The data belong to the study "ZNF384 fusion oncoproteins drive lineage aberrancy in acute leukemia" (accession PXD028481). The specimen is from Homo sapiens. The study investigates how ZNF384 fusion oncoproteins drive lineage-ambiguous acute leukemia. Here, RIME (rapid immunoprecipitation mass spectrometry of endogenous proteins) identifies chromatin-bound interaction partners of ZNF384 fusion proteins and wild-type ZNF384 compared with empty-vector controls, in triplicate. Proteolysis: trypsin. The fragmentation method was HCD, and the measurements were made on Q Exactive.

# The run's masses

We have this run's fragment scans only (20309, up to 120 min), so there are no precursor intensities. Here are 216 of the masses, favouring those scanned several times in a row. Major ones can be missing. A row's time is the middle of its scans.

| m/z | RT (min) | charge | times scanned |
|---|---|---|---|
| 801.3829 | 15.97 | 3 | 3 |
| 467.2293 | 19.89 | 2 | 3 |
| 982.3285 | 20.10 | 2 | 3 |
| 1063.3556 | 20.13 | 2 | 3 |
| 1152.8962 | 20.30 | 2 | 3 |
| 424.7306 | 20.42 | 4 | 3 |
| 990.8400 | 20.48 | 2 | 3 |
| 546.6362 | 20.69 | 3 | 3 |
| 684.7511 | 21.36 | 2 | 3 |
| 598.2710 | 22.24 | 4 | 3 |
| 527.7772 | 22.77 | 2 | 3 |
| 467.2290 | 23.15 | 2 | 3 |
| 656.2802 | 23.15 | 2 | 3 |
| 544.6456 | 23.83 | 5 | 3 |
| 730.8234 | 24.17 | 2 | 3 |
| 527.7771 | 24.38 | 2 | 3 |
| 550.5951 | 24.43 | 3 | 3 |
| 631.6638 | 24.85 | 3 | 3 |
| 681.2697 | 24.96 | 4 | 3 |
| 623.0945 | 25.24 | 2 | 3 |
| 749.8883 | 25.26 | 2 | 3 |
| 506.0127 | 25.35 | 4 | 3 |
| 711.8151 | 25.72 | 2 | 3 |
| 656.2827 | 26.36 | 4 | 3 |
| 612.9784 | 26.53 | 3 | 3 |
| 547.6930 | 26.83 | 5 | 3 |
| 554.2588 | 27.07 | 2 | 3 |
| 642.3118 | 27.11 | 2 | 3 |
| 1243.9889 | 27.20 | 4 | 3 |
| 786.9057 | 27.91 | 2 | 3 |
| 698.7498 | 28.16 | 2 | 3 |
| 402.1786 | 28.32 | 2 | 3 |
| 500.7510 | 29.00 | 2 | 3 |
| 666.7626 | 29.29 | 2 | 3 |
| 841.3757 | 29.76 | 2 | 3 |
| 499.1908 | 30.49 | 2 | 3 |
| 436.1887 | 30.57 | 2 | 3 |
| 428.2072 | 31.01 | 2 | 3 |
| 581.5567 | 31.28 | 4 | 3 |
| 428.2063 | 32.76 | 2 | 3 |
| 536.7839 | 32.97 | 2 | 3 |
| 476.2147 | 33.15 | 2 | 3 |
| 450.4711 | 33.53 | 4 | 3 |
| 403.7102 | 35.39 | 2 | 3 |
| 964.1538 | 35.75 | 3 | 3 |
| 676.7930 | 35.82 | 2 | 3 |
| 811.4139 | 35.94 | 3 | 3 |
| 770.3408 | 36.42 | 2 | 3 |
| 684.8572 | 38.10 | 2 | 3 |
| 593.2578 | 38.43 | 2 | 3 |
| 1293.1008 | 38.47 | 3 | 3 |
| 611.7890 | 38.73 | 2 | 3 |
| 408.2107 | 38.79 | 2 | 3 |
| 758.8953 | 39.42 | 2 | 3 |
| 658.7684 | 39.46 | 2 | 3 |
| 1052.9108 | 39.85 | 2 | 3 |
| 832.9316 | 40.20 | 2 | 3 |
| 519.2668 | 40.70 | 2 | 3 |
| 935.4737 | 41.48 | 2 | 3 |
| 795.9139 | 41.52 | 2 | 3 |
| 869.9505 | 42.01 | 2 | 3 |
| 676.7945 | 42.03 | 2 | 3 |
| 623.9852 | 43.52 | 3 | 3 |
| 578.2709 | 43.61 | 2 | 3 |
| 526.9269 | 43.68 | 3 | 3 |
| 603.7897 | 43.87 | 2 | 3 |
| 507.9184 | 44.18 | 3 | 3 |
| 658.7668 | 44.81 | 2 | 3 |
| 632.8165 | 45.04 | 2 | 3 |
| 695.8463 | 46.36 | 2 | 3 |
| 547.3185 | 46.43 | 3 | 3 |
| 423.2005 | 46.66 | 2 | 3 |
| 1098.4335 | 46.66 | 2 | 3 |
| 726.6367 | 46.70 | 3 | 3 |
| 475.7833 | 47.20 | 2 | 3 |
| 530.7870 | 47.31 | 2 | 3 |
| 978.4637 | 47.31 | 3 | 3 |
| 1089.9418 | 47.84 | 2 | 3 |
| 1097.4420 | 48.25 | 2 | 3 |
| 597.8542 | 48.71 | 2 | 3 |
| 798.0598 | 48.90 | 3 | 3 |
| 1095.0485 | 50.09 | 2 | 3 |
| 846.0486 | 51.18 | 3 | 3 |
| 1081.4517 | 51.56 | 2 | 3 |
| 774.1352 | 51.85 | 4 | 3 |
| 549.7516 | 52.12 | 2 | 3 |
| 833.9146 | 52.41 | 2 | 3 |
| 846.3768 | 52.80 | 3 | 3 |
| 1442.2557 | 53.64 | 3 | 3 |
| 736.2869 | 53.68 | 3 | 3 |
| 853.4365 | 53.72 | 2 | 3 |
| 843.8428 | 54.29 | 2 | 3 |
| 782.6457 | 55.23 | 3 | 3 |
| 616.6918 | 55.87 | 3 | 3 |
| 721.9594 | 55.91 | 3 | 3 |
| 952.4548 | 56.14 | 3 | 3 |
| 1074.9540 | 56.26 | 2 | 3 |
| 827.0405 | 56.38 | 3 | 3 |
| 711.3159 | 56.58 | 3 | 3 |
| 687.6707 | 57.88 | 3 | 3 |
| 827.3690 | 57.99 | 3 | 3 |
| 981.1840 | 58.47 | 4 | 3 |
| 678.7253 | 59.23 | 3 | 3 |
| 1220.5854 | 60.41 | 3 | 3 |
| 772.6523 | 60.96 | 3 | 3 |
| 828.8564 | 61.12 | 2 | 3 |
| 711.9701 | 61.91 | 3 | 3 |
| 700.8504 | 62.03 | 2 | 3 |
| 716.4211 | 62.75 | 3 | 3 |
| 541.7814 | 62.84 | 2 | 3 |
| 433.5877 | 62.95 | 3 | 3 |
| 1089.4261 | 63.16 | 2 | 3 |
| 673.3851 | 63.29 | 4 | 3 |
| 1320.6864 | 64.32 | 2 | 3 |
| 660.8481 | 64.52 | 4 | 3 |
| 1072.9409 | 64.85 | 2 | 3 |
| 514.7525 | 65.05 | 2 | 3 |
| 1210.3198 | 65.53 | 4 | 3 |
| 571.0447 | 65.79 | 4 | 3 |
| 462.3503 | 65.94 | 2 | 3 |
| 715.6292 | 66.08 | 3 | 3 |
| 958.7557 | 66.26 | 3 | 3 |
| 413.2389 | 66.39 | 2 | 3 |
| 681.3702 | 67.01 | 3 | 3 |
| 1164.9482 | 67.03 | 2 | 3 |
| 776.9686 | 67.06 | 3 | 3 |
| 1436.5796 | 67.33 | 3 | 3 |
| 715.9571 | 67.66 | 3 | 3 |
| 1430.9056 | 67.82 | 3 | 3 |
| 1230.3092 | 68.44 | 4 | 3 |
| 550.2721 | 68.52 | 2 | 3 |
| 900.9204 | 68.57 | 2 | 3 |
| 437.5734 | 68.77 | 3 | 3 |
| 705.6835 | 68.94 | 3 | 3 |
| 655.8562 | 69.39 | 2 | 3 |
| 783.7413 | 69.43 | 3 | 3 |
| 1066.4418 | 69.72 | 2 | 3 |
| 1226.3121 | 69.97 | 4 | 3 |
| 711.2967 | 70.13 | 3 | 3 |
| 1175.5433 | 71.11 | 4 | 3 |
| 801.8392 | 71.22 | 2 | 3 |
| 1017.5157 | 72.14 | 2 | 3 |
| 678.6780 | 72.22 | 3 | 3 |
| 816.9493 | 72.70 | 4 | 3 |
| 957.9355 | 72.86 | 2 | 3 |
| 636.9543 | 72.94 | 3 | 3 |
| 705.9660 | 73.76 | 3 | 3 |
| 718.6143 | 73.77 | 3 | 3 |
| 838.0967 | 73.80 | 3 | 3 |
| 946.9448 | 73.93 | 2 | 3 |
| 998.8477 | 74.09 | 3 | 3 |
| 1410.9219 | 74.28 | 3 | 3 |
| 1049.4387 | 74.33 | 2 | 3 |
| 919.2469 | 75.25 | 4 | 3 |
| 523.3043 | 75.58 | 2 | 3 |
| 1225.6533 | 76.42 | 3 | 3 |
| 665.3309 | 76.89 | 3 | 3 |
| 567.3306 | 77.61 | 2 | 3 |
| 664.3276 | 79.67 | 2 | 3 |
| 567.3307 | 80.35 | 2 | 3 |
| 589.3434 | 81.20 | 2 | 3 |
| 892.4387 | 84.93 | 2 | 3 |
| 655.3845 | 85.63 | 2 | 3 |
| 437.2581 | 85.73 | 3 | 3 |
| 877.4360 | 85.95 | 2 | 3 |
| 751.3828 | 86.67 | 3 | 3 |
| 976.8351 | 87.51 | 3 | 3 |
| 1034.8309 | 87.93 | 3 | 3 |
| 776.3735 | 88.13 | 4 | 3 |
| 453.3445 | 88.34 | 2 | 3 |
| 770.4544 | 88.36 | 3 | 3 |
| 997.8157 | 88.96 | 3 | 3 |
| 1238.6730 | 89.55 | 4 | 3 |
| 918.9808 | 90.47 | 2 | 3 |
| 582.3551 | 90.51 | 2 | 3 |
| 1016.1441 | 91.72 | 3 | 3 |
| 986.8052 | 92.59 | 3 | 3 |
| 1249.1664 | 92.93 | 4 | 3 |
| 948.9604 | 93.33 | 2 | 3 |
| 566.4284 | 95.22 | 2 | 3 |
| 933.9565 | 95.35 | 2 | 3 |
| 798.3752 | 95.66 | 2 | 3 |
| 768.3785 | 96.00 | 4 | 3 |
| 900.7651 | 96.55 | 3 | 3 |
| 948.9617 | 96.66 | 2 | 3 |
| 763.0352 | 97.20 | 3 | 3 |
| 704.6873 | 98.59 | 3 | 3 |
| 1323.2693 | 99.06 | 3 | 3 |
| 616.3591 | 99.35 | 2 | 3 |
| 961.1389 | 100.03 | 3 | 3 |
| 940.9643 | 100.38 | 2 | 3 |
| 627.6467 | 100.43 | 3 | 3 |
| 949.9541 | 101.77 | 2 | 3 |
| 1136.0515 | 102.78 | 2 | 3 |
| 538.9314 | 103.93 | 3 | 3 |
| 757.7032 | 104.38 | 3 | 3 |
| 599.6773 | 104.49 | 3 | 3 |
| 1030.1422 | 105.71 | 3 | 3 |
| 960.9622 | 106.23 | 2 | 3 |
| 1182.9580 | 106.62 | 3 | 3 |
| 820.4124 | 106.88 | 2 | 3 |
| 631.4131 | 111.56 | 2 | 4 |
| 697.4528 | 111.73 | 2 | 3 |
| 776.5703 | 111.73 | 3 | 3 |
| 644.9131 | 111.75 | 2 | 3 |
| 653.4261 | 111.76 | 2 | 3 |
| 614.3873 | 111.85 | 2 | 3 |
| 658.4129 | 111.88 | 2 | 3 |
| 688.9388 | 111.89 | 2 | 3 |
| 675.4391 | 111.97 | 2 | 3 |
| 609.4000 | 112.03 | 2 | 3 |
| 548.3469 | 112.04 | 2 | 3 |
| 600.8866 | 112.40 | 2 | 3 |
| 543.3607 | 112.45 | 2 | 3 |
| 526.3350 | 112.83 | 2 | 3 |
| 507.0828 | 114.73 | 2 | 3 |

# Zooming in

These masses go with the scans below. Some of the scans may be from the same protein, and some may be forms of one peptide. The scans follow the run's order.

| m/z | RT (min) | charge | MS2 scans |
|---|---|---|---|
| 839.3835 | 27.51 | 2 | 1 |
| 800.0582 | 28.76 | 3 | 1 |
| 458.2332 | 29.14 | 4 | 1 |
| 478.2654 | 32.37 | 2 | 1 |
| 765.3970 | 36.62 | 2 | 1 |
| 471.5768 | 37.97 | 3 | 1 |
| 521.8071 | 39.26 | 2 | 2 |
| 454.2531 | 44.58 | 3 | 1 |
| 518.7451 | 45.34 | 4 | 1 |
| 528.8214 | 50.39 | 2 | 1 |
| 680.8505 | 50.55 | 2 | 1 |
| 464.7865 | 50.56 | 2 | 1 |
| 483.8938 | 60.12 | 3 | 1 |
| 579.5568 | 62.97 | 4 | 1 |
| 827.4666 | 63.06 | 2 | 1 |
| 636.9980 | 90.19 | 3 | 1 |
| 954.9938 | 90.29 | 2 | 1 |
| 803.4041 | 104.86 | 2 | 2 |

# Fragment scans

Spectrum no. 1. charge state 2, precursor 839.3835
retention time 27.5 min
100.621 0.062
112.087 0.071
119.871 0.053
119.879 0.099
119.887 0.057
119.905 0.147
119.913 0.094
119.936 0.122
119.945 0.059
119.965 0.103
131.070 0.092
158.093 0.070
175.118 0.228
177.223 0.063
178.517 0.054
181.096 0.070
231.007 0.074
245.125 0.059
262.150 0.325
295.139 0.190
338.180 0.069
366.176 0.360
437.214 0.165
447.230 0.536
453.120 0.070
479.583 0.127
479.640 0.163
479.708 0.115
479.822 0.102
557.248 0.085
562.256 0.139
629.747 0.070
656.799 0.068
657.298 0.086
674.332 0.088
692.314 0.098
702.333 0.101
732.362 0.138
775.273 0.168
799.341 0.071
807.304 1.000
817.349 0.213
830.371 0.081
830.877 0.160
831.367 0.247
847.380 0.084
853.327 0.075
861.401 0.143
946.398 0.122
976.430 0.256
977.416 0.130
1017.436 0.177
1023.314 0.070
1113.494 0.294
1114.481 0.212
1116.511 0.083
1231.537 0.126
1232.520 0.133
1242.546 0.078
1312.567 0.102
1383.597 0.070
Best candidate: YIFFMEPDANSTSR - probable, 85%; alternatively something unlisted - unlikely, 15%
Peaks accounted for: 175.118: y1 +R, 262.150: y2 +S, 847.380: y8, 976.430: y9 +E, 702.333: b5, 831.367: b6 +E, 1114.481: b9 +PDA, 158.093: y1-NH3, 245.125: y2-NH3, 479.708: y9-H2O²⁺, 1383.597: y12-H2O, 692.314: y12-H2O²⁺, 674.332: a5, 830.371: precursor-H2O²⁺, 830.877: precursor-NH3²⁺, 112.087: R-NH3 immonium

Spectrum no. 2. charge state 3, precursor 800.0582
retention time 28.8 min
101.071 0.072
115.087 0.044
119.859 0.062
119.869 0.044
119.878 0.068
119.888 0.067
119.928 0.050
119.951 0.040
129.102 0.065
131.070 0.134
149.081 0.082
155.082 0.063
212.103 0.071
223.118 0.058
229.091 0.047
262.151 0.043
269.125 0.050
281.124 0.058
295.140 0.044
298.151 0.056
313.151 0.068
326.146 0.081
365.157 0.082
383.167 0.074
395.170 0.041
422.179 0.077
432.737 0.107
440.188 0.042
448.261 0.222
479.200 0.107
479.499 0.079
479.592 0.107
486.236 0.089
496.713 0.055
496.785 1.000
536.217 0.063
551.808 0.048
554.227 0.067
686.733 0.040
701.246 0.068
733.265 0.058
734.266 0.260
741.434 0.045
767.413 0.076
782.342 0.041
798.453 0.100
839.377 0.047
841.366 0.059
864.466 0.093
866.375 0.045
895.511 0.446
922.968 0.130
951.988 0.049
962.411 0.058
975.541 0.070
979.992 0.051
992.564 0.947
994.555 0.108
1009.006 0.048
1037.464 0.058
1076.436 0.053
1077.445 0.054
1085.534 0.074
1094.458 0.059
Best candidate: GGGGPGGGGPGGGSAGGPSQPPGGGGPGIRK - probable, 90%
Peaks accounted for: 741.434: y8, 798.453: y9 +G, 895.511: y10 +P, 448.261: y10²⁺, 992.564: y11 +P, 496.785: y11²⁺, 922.968: y22²⁺, 979.992: y24²⁺ +GG, 1085.534: y27²⁺ +PGG, 229.091: b4, 326.146: b5 +P, 383.167: b6 +G, 440.188: b7 +G, 554.227: b9 +GG, 1094.458: b17, 129.102: y1-H2O, 975.541: y11-NH3, 365.157: b6-H2O, 422.179: b7-H2O, 479.200: b8-H2O, 536.217: b9-H2O, 962.411: b15-H2O, 1076.436: b17-H2O, 298.151: a5, 155.082: int(GP), 212.103: int(GGP), 269.125: int(GGGP), 295.140: int(PSQ-H2O), 313.151: int(PSQ), 101.071: Q immonium, 1077.445: b17-H2O isotope

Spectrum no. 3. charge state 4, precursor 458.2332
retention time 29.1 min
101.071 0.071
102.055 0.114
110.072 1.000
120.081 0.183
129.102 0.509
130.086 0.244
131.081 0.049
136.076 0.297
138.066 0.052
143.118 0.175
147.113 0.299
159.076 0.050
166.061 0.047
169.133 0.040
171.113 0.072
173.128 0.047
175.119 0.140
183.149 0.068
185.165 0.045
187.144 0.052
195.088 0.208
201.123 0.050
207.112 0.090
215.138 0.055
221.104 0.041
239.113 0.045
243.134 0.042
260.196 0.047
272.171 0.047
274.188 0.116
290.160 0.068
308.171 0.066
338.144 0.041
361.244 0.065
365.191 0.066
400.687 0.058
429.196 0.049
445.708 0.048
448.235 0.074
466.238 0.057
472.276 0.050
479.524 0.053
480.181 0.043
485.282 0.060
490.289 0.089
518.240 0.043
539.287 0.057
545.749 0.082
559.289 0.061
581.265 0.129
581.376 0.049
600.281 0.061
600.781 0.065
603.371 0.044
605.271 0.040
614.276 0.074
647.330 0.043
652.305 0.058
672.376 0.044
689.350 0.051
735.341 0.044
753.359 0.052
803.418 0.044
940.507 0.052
Best candidate: HGIGTDATHAEHIETIK - confident, 99%
Peaks accounted for: 147.113: y1 +K, 260.196: y2 +I, 361.244: y3 +T, 490.289: y4 +E, 603.371: y5 +I, 940.507: y8 +AEH, 539.287: y9²⁺ +H, 195.088: b2 +HG, 308.171: b3 +I, 365.191: b4 +G, 466.238: b5 +T, 581.265: b6 +D, 652.305: b7 +A, 753.359: b8 +T, 445.708: b9²⁺ +H, 545.749: b11²⁺ +AE, 614.276: b12²⁺ +H, 735.341: b14²⁺ +IE, 129.102: y1-H2O, 130.086: y1-NH3, 472.276: y4-H2O, 290.160: b3-H2O, 448.235: b5-H2O, 605.271: b12-H2O²⁺, 131.081: int(GT-CO), 143.118: int(GI-CO), 159.076: int(GT), 171.113: int(GI), 187.144: int(TI-CO), 215.138: int(TI), 221.104: int(TH-H2O), 239.113: int(TH), 243.134: int(IE), 338.144: int(HAE), 102.055: E immonium, 110.072: H immonium

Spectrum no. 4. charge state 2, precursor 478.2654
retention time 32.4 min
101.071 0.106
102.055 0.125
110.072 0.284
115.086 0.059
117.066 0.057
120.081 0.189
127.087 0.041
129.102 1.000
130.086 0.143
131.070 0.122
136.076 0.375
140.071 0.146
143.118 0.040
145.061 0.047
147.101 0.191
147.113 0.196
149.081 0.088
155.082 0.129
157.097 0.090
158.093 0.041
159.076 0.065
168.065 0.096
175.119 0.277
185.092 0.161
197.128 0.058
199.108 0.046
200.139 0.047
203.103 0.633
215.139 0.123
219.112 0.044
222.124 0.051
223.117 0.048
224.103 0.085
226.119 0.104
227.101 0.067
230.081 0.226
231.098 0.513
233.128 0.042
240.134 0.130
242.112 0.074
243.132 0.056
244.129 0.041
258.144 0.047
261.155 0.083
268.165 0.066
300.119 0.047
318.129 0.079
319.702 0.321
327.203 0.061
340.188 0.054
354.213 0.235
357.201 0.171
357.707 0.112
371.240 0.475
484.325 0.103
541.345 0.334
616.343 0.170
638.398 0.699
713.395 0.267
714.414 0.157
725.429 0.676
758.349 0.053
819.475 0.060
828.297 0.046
Best candidate: TESPGIPVR - confident, 99%
Peaks accounted for: 175.119: y1 +R, 371.240: y3 +PV, 484.325: y4 +I, 541.345: y5 +G, 638.398: y6 +P, 319.702: y6²⁺, 725.429: y7 +S, 231.098: b2 +TE, 318.129: b3 +S, 158.093: y1-NH3, 354.213: y3-NH3, 300.119: b3-H2O, 203.103: a2, 127.087: int(PG-CO), 155.082: int(PG), 157.097: int(SP-CO), 185.092: int(SP), 197.128: int(PV), 224.103: int(SPG-H2O), 242.112: int(SPG), 268.165: int(PGI), 102.055: E immonium

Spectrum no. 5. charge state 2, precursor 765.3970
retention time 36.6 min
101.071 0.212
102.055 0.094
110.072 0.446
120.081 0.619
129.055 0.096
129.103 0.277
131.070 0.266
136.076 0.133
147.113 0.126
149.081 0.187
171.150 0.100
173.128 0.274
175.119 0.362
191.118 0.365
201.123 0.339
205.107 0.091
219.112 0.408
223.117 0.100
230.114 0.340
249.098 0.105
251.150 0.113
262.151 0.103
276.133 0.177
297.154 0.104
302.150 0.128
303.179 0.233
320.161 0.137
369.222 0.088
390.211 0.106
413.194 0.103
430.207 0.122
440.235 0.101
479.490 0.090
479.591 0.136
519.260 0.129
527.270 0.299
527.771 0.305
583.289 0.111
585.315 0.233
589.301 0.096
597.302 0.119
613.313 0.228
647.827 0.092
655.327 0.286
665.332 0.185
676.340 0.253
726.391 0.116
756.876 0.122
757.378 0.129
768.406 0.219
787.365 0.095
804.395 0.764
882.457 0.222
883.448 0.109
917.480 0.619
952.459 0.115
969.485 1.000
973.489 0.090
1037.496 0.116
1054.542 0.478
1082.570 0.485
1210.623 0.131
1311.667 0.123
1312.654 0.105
Best candidate: AFTQLSNLQSHQR - confident, 99%
Peaks accounted for: 175.119: y1 +R, 303.179: y2 +Q, 440.235: y3 +H, 527.270: y4 +S, 655.327: y5 +Q, 768.406: y6 +L, 882.457: y7 +N, 969.485: y8 +S, 1082.570: y9 +L, 1210.623: y10 +Q, 1311.667: y11 +T, 219.112: b2 +AF, 320.161: b3 +T, 952.459: y8-NH3, 597.302: y10-NH3²⁺, 647.827: y11-NH3²⁺, 302.150: b3-H2O, 430.207: b4-H2O, 191.118: a2, 756.876: precursor-NH3²⁺, 173.128: int(LS-CO), 201.123: int(LS), 230.114: int(TQ), 101.071: Q immonium, 110.072: H immonium, 120.081: F immonium, 757.378: precursor-NH3²⁺ isotope

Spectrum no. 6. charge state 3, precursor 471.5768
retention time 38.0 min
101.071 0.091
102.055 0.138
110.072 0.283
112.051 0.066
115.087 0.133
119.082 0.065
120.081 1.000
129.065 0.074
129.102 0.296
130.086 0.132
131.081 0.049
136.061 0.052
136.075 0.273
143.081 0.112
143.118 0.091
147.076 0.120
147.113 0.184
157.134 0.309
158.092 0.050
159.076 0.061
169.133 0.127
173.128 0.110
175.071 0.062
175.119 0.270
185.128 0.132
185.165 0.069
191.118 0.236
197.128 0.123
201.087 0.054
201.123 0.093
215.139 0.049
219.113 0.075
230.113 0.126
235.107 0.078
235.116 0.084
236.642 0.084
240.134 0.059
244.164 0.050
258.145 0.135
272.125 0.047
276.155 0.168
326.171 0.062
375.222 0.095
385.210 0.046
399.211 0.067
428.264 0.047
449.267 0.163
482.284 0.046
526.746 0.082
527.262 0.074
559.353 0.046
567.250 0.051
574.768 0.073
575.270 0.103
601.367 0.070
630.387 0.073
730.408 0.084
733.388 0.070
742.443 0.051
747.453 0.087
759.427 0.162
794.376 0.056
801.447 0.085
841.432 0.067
Best candidate: SSPHASLGGFPVEK - confident, 99%
Peaks accounted for: 147.113: y1 +K, 276.155: y2 +E, 375.222: y3 +V, 236.642: y4²⁺ +P, 733.388: y7 +GGF, 175.071: b2 +SS, 272.125: b3 +P, 567.250: b6 +HAS, 794.376: b9 +LGG, 129.102: y1-H2O, 130.086: y1-NH3, 258.145: y2-H2O, 147.076: a2, 326.171: int(PVE), 102.055: E immonium, 110.072: H immonium, 120.081: F immonium

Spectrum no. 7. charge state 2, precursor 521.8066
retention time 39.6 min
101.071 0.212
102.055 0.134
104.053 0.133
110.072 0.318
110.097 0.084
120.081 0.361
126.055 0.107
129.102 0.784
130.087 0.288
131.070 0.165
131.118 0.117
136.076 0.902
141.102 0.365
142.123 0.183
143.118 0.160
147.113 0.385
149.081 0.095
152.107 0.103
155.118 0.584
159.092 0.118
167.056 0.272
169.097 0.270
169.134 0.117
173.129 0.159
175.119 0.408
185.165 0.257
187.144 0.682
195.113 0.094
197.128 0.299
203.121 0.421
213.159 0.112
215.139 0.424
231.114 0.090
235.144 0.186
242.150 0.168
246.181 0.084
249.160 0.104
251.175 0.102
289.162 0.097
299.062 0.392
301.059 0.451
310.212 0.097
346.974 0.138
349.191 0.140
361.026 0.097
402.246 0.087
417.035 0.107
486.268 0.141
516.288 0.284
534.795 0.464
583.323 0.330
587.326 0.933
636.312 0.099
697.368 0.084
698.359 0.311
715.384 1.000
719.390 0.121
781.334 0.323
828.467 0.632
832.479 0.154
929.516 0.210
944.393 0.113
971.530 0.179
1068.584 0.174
Best candidate: LTIQANLNR - confident, 99%
Peaks accounted for: 175.119: y1 +R, 289.162: y2 +N, 402.246: y3 +L, 516.288: y4 +N, 587.326: y5 +A, 715.384: y6 +Q, 828.467: y7 +I, 929.516: y8 +T, 215.139: b2 +LT, 698.359: y6-NH3, 197.128: b2-H2O, 310.212: b3-H2O, 187.144: a2, 101.071: Q immonium

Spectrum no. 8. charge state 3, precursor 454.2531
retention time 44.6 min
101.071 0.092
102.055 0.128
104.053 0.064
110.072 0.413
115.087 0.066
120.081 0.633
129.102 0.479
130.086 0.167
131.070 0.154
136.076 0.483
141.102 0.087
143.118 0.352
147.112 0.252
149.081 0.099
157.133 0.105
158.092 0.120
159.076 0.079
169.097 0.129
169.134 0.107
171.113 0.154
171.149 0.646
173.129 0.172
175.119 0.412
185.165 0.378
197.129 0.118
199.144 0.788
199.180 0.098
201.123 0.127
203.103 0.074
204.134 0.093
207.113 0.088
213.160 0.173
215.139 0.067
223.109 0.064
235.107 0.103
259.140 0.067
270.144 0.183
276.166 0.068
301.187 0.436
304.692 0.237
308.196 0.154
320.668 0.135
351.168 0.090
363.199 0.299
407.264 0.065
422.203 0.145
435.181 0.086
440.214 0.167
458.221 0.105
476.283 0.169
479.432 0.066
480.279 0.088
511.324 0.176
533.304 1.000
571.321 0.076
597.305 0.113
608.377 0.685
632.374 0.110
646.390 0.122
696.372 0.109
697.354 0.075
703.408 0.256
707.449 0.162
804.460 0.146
Best candidate: PATSTVTGLGLSTR - confident, 99%
Peaks accounted for: 175.119: y1 +R, 276.166: y2 +T, 363.199: y3 +S, 476.283: y4 +L, 533.304: y5 +G, 646.390: y6 +L, 703.408: y7 +G, 804.460: y8 +T, 169.097: b2 +PA, 270.144: b3 +T, 458.221: b5 +ST, 158.092: y1-NH3, 259.140: y2-NH3, 440.214: b5-H2O, 697.354: b8-H2O, 141.102: a2

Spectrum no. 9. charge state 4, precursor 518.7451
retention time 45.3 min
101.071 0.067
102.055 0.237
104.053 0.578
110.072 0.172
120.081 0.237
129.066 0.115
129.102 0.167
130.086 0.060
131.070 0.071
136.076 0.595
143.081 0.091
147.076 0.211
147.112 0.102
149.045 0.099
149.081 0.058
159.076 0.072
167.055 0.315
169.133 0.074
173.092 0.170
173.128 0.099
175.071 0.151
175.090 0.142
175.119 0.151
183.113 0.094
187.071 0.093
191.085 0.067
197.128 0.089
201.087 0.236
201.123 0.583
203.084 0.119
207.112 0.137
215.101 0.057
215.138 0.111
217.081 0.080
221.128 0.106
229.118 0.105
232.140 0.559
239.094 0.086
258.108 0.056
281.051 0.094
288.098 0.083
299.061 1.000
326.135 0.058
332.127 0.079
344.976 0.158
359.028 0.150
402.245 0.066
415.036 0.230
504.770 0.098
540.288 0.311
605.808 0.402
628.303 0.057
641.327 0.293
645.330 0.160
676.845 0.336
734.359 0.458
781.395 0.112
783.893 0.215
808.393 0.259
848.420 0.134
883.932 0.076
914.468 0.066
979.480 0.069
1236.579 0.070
Best candidate: SSMAEVDAAMAARPHSIDGR - confident, 99%
Peaks accounted for: 175.119: y1 +R, 232.140: y2 +G, 781.395: y7, 504.770: y9²⁺ +AR, 540.288: y10²⁺ +A, 605.808: y11²⁺ +M, 641.327: y12²⁺ +A, 676.845: y13²⁺ +A, 734.359: y14²⁺ +D, 783.893: y15²⁺ +V, 848.420: y16²⁺ +E, 883.932: y17²⁺ +A, 175.071: b2 +SS, 288.098: b3-H2O, 147.076: a2, 258.108: int(DAA), 332.127: int(MAE), 102.055: E immonium, 104.053: M immonium, 110.072: H immonium

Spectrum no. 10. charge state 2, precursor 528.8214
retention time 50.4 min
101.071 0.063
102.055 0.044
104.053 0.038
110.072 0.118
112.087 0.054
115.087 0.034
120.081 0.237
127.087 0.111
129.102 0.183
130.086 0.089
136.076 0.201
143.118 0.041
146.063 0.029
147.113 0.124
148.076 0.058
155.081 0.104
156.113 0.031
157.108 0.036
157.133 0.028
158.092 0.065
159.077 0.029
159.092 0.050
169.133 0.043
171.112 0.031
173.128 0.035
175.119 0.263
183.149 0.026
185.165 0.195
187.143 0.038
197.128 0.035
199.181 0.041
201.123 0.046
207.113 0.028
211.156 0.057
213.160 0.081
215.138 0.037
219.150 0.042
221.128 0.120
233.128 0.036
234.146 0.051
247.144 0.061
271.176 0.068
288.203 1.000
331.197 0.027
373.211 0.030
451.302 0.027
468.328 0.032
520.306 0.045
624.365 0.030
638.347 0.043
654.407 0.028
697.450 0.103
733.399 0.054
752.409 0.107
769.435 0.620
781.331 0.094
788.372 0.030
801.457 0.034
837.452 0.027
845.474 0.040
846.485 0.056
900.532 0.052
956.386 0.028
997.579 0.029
Best candidate: RVLVWDLR - confident, 99%
Peaks accounted for: 175.119: y1 +R, 288.203: y2 +L, 801.457: y6, 900.532: y7 +V, 468.328: b4, 654.407: b5 +W, 769.435: b6 +D, 157.108: y1-H2O, 158.092: y1-NH3, 271.176: y2-NH3, 451.302: b4-NH3, 752.409: b6-NH3, 520.306: precursor-NH3²⁺, 185.165: int(VL-CO), 213.160: int(VL), 112.087: R-NH3 immonium, 159.092: W immonium

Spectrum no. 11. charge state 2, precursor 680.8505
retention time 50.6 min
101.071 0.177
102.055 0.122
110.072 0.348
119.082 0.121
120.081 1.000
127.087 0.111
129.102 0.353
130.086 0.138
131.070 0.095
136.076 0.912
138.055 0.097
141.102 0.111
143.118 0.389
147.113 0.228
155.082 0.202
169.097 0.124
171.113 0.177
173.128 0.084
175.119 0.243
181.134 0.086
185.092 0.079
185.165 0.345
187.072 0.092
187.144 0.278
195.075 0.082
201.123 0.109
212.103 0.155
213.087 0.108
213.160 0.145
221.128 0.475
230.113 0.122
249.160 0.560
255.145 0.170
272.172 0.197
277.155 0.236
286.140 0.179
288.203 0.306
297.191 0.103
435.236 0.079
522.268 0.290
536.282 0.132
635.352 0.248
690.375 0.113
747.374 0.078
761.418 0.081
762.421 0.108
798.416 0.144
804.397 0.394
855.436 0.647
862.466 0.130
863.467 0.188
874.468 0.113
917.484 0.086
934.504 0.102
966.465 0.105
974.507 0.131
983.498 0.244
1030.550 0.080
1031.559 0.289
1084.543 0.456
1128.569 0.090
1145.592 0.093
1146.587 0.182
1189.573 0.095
Best candidate: LYTQGYISYPR - confident, 99%
Peaks accounted for: 175.119: y1 +R, 272.172: y2 +P, 435.236: y3 +Y, 522.268: y4 +S, 635.352: y5 +I, 798.416: y6 +Y, 855.436: y7 +G, 983.498: y8 +Q, 1084.543: y9 +T, 277.155: b2 +LY, 255.145: y2-NH3, 966.465: y8-NH3, 249.160: a2, 101.071: Q immonium, 136.076: Y immonium
Further peaks fit a co-eluting peptide: VIDPATATSVDLR/2 at m/z 679.37, with 213.160: b2, 288.203: y2, 690.375: y6, 761.418: y7, 862.466: y8, 1030.550: y10

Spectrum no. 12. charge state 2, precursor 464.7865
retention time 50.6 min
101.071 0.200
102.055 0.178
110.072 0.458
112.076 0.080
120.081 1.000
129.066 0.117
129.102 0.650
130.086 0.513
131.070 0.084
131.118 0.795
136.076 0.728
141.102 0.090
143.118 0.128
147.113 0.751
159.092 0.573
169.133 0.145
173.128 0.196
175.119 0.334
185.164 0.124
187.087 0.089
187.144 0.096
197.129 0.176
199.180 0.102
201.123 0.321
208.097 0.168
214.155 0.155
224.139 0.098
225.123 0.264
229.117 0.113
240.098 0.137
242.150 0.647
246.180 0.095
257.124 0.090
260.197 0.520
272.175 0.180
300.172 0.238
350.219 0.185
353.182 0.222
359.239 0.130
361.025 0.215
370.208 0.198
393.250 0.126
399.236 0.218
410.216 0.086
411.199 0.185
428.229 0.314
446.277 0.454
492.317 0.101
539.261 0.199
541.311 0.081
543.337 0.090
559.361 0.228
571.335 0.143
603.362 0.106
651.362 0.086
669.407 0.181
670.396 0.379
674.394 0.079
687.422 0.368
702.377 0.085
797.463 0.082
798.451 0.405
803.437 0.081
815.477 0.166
Best candidate: LQQLWLK - confident, 99%
Peaks accounted for: 147.113: y1 +K, 260.197: y2 +L, 446.277: y3 +W, 559.361: y4 +L, 687.422: y5 +Q, 815.477: y6 +Q, 242.150: b2 +LQ, 370.208: b3 +Q, 129.102: y1-H2O, 130.086: y1-NH3, 670.396: y5-NH3, 798.451: y6-NH3, 224.139: b2-H2O, 225.123: b2-NH3, 353.182: b3-NH3, 651.362: b5-H2O, 214.155: a2, 428.229: int(QLW), 541.311: int(QLWL), 101.071: Q immonium, 159.092: W immonium

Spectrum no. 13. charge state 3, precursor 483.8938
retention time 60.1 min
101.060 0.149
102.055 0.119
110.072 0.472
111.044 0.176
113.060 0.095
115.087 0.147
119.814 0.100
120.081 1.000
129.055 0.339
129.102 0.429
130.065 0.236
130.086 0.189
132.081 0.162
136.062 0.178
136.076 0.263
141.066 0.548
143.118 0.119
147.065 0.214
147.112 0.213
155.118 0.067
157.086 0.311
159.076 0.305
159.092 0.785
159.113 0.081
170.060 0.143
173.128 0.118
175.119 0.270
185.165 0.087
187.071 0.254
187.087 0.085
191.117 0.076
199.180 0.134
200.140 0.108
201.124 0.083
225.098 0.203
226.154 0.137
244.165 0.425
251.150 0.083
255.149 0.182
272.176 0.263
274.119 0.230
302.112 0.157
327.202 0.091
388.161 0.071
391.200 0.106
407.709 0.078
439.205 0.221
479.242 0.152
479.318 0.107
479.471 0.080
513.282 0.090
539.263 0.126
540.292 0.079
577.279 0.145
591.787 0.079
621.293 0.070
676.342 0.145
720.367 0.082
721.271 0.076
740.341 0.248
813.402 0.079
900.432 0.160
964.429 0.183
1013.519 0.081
Best candidate: ADWLSHYWM[Oxidation]PK - confident, 99%
Peaks accounted for: 147.112: y1 +K, 244.165: y2 +P, 391.200: y3 +M[Oxidation], 577.279: y4 +W, 740.341: y5 +Y, 439.205: y6²⁺ +H, 964.429: y7 +S, 539.263: y8²⁺ +L, 187.071: b2 +AD, 129.102: y1-H2O, 130.086: y1-NH3, 226.154: y2-H2O, 327.202: y3-CH4SO, 513.282: y4-CH4SO, 676.342: y5-CH4SO, 813.402: y6-CH4SO, 900.432: y7-CH4SO, 1013.519: y8-CH4SO, 159.076: a2, 388.161: int(SHY), 110.072: H immonium, 136.076: Y immonium, 159.092: W immonium

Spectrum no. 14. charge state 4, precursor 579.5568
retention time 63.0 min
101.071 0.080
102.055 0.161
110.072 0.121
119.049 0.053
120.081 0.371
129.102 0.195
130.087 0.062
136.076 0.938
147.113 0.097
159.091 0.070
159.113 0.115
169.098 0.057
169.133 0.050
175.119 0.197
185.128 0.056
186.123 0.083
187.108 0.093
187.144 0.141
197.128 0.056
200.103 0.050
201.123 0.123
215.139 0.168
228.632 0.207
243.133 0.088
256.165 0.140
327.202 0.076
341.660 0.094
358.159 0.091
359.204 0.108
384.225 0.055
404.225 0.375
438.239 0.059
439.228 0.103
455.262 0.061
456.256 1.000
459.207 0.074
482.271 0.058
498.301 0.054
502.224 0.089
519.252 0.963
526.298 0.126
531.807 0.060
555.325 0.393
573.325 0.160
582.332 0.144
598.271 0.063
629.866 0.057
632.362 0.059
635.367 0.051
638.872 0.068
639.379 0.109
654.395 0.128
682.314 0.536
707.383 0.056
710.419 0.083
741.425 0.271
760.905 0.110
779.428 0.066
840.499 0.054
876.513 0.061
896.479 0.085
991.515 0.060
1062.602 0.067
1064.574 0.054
Best candidate: GKNVVHQLSVTLEDLYN[Deamidated]GATR - confident, 99%
Peaks accounted for: 175.119: y1 +R, 404.225: y4 +GAT, 519.252: y5 +N[Deamidated], 682.314: y6 +Y, 341.660: y6²⁺, 186.123: b2 +GK, 498.301: b5 +NVV, 635.367: b6 +H, 876.513: b8 +QL, 482.271: b9²⁺ +S, 1062.602: b10 +V, 531.807: b10²⁺, 582.332: b11²⁺ +T, 638.872: b12²⁺ +L, 760.905: b14²⁺ +ED, 502.224: y5-NH3, 169.098: b2-NH3, 573.325: b11-H2O²⁺, 629.866: b12-H2O²⁺, 159.113: int(SV-CO), 187.108: int(SV), 187.144: int(TL-CO), 197.128: int(TL-H2O), 201.123: int(LS), 215.139: int(TL), 243.133: int(LE), 358.159: int(LED), 459.207: int(TLED), 101.071: Q immonium, 102.055: E immonium, 110.072: H immonium, 136.076: Y immonium

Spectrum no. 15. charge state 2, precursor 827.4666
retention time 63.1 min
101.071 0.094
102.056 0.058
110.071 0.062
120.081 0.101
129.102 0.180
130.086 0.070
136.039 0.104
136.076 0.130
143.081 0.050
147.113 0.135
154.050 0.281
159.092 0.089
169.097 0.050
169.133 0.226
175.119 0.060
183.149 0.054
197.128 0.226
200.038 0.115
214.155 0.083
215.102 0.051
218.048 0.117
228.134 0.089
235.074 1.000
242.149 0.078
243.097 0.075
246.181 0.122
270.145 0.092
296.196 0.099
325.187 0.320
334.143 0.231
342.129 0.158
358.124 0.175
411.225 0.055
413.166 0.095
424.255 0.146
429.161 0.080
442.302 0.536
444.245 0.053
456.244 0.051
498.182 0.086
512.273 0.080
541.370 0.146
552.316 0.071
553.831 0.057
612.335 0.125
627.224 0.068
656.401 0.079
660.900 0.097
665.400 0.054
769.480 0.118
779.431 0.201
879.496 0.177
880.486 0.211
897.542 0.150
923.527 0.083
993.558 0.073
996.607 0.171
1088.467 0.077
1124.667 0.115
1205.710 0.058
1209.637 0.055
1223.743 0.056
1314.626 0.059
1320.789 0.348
Best candidate: SM[Oxidation]VPVQVQLDVPVVK - confident, 99%
Peaks accounted for: 147.113: y1 +K, 246.181: y2 +V, 442.302: y4 +PV, 541.370: y5 +V, 656.401: y6 +D, 769.480: y7 +L, 897.542: y8 +Q, 996.607: y9 +V, 1124.667: y10 +Q, 1223.743: y11 +V, 1320.789: y12 +P, 660.900: y12²⁺, 235.074: b2 +SM[Oxidation], 334.143: b3 +V, 129.102: y1-H2O, 130.086: y1-NH3, 553.831: y10-H2O²⁺, 270.145: b3-CH4SO, 169.133: int(VP-CO), 197.128: int(VP), 214.155: int(QL-CO), 215.102: int(DV), 228.134: int(VQ), 242.149: int(QL), 296.196: int(VPV), 325.187: int(PVQ), 411.225: int(DVPV), 424.255: int(VPVQ), 456.244: int(VQLD), 552.316: int(PVQVQ), 665.400: int(PVQVQL), 101.071: Q immonium

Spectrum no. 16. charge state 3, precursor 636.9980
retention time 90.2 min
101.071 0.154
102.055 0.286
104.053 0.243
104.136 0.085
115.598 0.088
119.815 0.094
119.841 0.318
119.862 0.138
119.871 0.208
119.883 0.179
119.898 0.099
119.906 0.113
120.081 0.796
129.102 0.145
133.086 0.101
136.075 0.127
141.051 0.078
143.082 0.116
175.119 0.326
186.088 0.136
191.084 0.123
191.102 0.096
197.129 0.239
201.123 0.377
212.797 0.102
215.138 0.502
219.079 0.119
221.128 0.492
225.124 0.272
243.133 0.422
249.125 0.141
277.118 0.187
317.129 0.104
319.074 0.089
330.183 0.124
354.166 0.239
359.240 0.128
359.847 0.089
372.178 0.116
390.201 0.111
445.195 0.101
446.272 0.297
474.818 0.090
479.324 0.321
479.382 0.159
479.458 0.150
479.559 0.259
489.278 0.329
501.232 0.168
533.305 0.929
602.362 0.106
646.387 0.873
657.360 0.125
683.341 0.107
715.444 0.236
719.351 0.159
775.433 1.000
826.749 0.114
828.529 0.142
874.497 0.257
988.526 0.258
Best candidate: ELEFLSMANVELSSLAR - confident, 99%
Peaks accounted for: 175.119: y1 +R, 359.240: y3 +LA, 446.272: y4 +S, 533.305: y5 +S, 646.387: y6 +L, 775.433: y7 +E, 874.497: y8 +V, 243.133: b2 +EL, 372.178: b3 +E, 225.124: b2-H2O, 354.166: b3-H2O, 501.232: b4-H2O, 102.055: a1, 215.138: a2, 186.088: int(AN), 191.084: int(SM-CO), 201.123: int(LS), 219.079: int(SM), 249.125: int(EF-CO), 277.118: int(EF), 317.129: int(MAN), 390.201: int(LEF), 104.053: M immonium, 120.081: F immonium

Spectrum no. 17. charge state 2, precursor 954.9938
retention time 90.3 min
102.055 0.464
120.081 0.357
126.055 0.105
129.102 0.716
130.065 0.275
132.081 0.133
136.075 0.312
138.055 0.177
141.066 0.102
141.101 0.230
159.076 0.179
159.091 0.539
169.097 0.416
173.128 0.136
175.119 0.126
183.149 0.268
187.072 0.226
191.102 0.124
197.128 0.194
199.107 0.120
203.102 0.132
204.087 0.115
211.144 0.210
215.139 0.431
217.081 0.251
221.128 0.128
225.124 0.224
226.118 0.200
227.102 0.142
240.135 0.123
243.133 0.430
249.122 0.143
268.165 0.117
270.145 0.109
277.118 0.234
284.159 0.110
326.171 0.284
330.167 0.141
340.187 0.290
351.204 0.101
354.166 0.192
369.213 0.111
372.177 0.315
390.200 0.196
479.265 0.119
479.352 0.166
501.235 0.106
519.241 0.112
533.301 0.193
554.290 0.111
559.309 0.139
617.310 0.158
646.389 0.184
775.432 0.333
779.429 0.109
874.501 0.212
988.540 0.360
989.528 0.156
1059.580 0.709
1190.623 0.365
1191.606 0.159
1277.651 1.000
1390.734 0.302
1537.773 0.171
The same neutral mass as scan 16, in a different charge state and at about the same time. The peaks in common include scan 16's b2, b3, y1, y5, y6, y7 and y8.
Best candidate: ELEFLSMANVELSSLAR - confident, 99%
Peaks accounted for: 175.119: y1 +R, 533.301: y5, 646.389: y6 +L, 775.432: y7 +E, 874.501: y8 +V, 988.540: y9 +N, 1059.580: y10 +A, 1190.623: y11 +M, 1277.651: y12 +S, 1390.734: y13 +L, 243.133: b2 +EL, 372.177: b3 +E, 519.241: b4 +F, 225.124: b2-H2O, 354.166: b3-H2O, 501.235: b4-H2O, 102.055: a1, 215.139: a2, 249.122: int(EF-CO), 277.118: int(EF), 330.167: int(ELS), 390.200: int(LEF), 120.081: F immonium

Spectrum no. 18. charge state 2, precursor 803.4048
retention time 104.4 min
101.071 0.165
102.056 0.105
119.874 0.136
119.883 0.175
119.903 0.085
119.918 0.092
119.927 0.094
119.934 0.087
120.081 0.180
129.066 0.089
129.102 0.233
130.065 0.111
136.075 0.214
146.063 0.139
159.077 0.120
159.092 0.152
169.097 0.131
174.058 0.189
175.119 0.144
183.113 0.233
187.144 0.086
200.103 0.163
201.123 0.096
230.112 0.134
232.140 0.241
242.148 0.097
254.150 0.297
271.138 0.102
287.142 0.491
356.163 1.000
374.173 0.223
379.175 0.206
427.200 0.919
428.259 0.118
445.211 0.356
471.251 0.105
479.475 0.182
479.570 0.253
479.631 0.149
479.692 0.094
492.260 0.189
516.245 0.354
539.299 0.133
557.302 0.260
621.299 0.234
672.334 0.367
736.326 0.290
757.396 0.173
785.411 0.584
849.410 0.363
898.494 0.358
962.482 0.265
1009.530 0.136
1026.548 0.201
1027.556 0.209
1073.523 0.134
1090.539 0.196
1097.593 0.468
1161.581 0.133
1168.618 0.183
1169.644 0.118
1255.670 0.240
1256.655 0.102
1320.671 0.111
Best candidate: [Acetyl]-MISAAQLLDELM[Oxidation]GR - confident, 99%
Peaks accounted for: 175.119: y1 +R, 232.140: y2 +G, 379.175: y3 +M[Oxidation], 492.260: y4 +L, 621.299: y5 +E, 736.326: y6 +D, 849.410: y7 +L, 962.482: y8 +L, 1090.539: y9 +Q, 1161.581: y10 +A, 174.058: b1 +[Acetyl]-M, 287.142: b2 +I, 374.173: b3 +S, 445.211: b4 +A, 516.245: b5 +A, 757.396: b7 +QL, 428.259: y4-CH4SO, 557.302: y5-CH4SO, 672.334: y6-CH4SO, 785.411: y7-CH4SO, 898.494: y8-CH4SO, 1026.548: y9-CH4SO, 1073.523: y9-NH3, 1097.593: y10-CH4SO, 356.163: b3-H2O, 427.200: b4-H2O, 146.063: a1, 159.077: int(SA), 183.113: int(IS-H2O), 200.103: int(AQ), 201.123: int(IS), 230.112: int(SAA), 242.148: int(QL), 271.138: int(AAQ), 101.071: Q immonium, 102.056: E immonium, 1027.556: y9-CH4SO isotope

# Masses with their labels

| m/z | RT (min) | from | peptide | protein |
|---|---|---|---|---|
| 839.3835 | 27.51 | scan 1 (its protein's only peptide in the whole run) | YIFFMEPDANSTSR | NRG1 (rests on one peptide) |
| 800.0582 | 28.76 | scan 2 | GGGGPGGGGPGGGSAGGPSQPPGGGGPGIRK | KHSRP |
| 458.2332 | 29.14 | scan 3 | HGIGTDATHAEHIETIK | TOP3A |
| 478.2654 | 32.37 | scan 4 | TESPGIPVR | ZNF362 |
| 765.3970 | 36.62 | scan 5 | AFTQLSNLQSHQR | ZNF362 |
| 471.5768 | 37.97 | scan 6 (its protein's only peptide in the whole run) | SSPHASLGGFPVEK | HOXD13 (rests on one peptide) |
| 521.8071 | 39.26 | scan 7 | LTIQANLNR | GTF3C4 |
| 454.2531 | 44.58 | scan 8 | PATSTVTGLGLSTR | ZNF362 |
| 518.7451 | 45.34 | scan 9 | SSMAEVDAAMAARPHSIDGR | HNRNPA2B1 |
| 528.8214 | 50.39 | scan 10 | RVLVWDLR | BUB3 |
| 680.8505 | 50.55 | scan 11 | LYTQGYISYPR | TOP3A (or a close relative) |
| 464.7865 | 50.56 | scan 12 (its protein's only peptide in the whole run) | LQQLWLK | SIX1 (or a close relative) (rests on one peptide) |
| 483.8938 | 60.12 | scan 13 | ADWLSHYWM[Oxidation]PK | ASNS |
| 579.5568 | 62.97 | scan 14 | GKNVVHQLSVTLEDLYN[Deamidated]GATR | DNAJA1 |
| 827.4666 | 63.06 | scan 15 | SM[Oxidation]VPVQVQLDVPVVK | RCC1 |
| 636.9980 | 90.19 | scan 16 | ELEFLSMANVELSSLAR | ANP32E |
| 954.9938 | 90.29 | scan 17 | ELEFLSMANVELSSLAR | ANP32E |
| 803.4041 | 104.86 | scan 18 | [Acetyl]-MISAAQLLDELM[Oxidation]GR | LUC7L3 |

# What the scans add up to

- Scans 3 and 11: 2 peptides of DNA topoisomerase 3-alpha (TOP3A, Q13472). These scans cover residues 354-364 and 530-546 of its 1001 residues. 1 of the peptides could also come from a close relative.
- Scans 4, 5 and 8: 3 peptides of Zinc finger protein 362 (ZNF362, Q5T0B9). These scans cover residues 110-123, 321-333 and 408-416 of its 420 residues.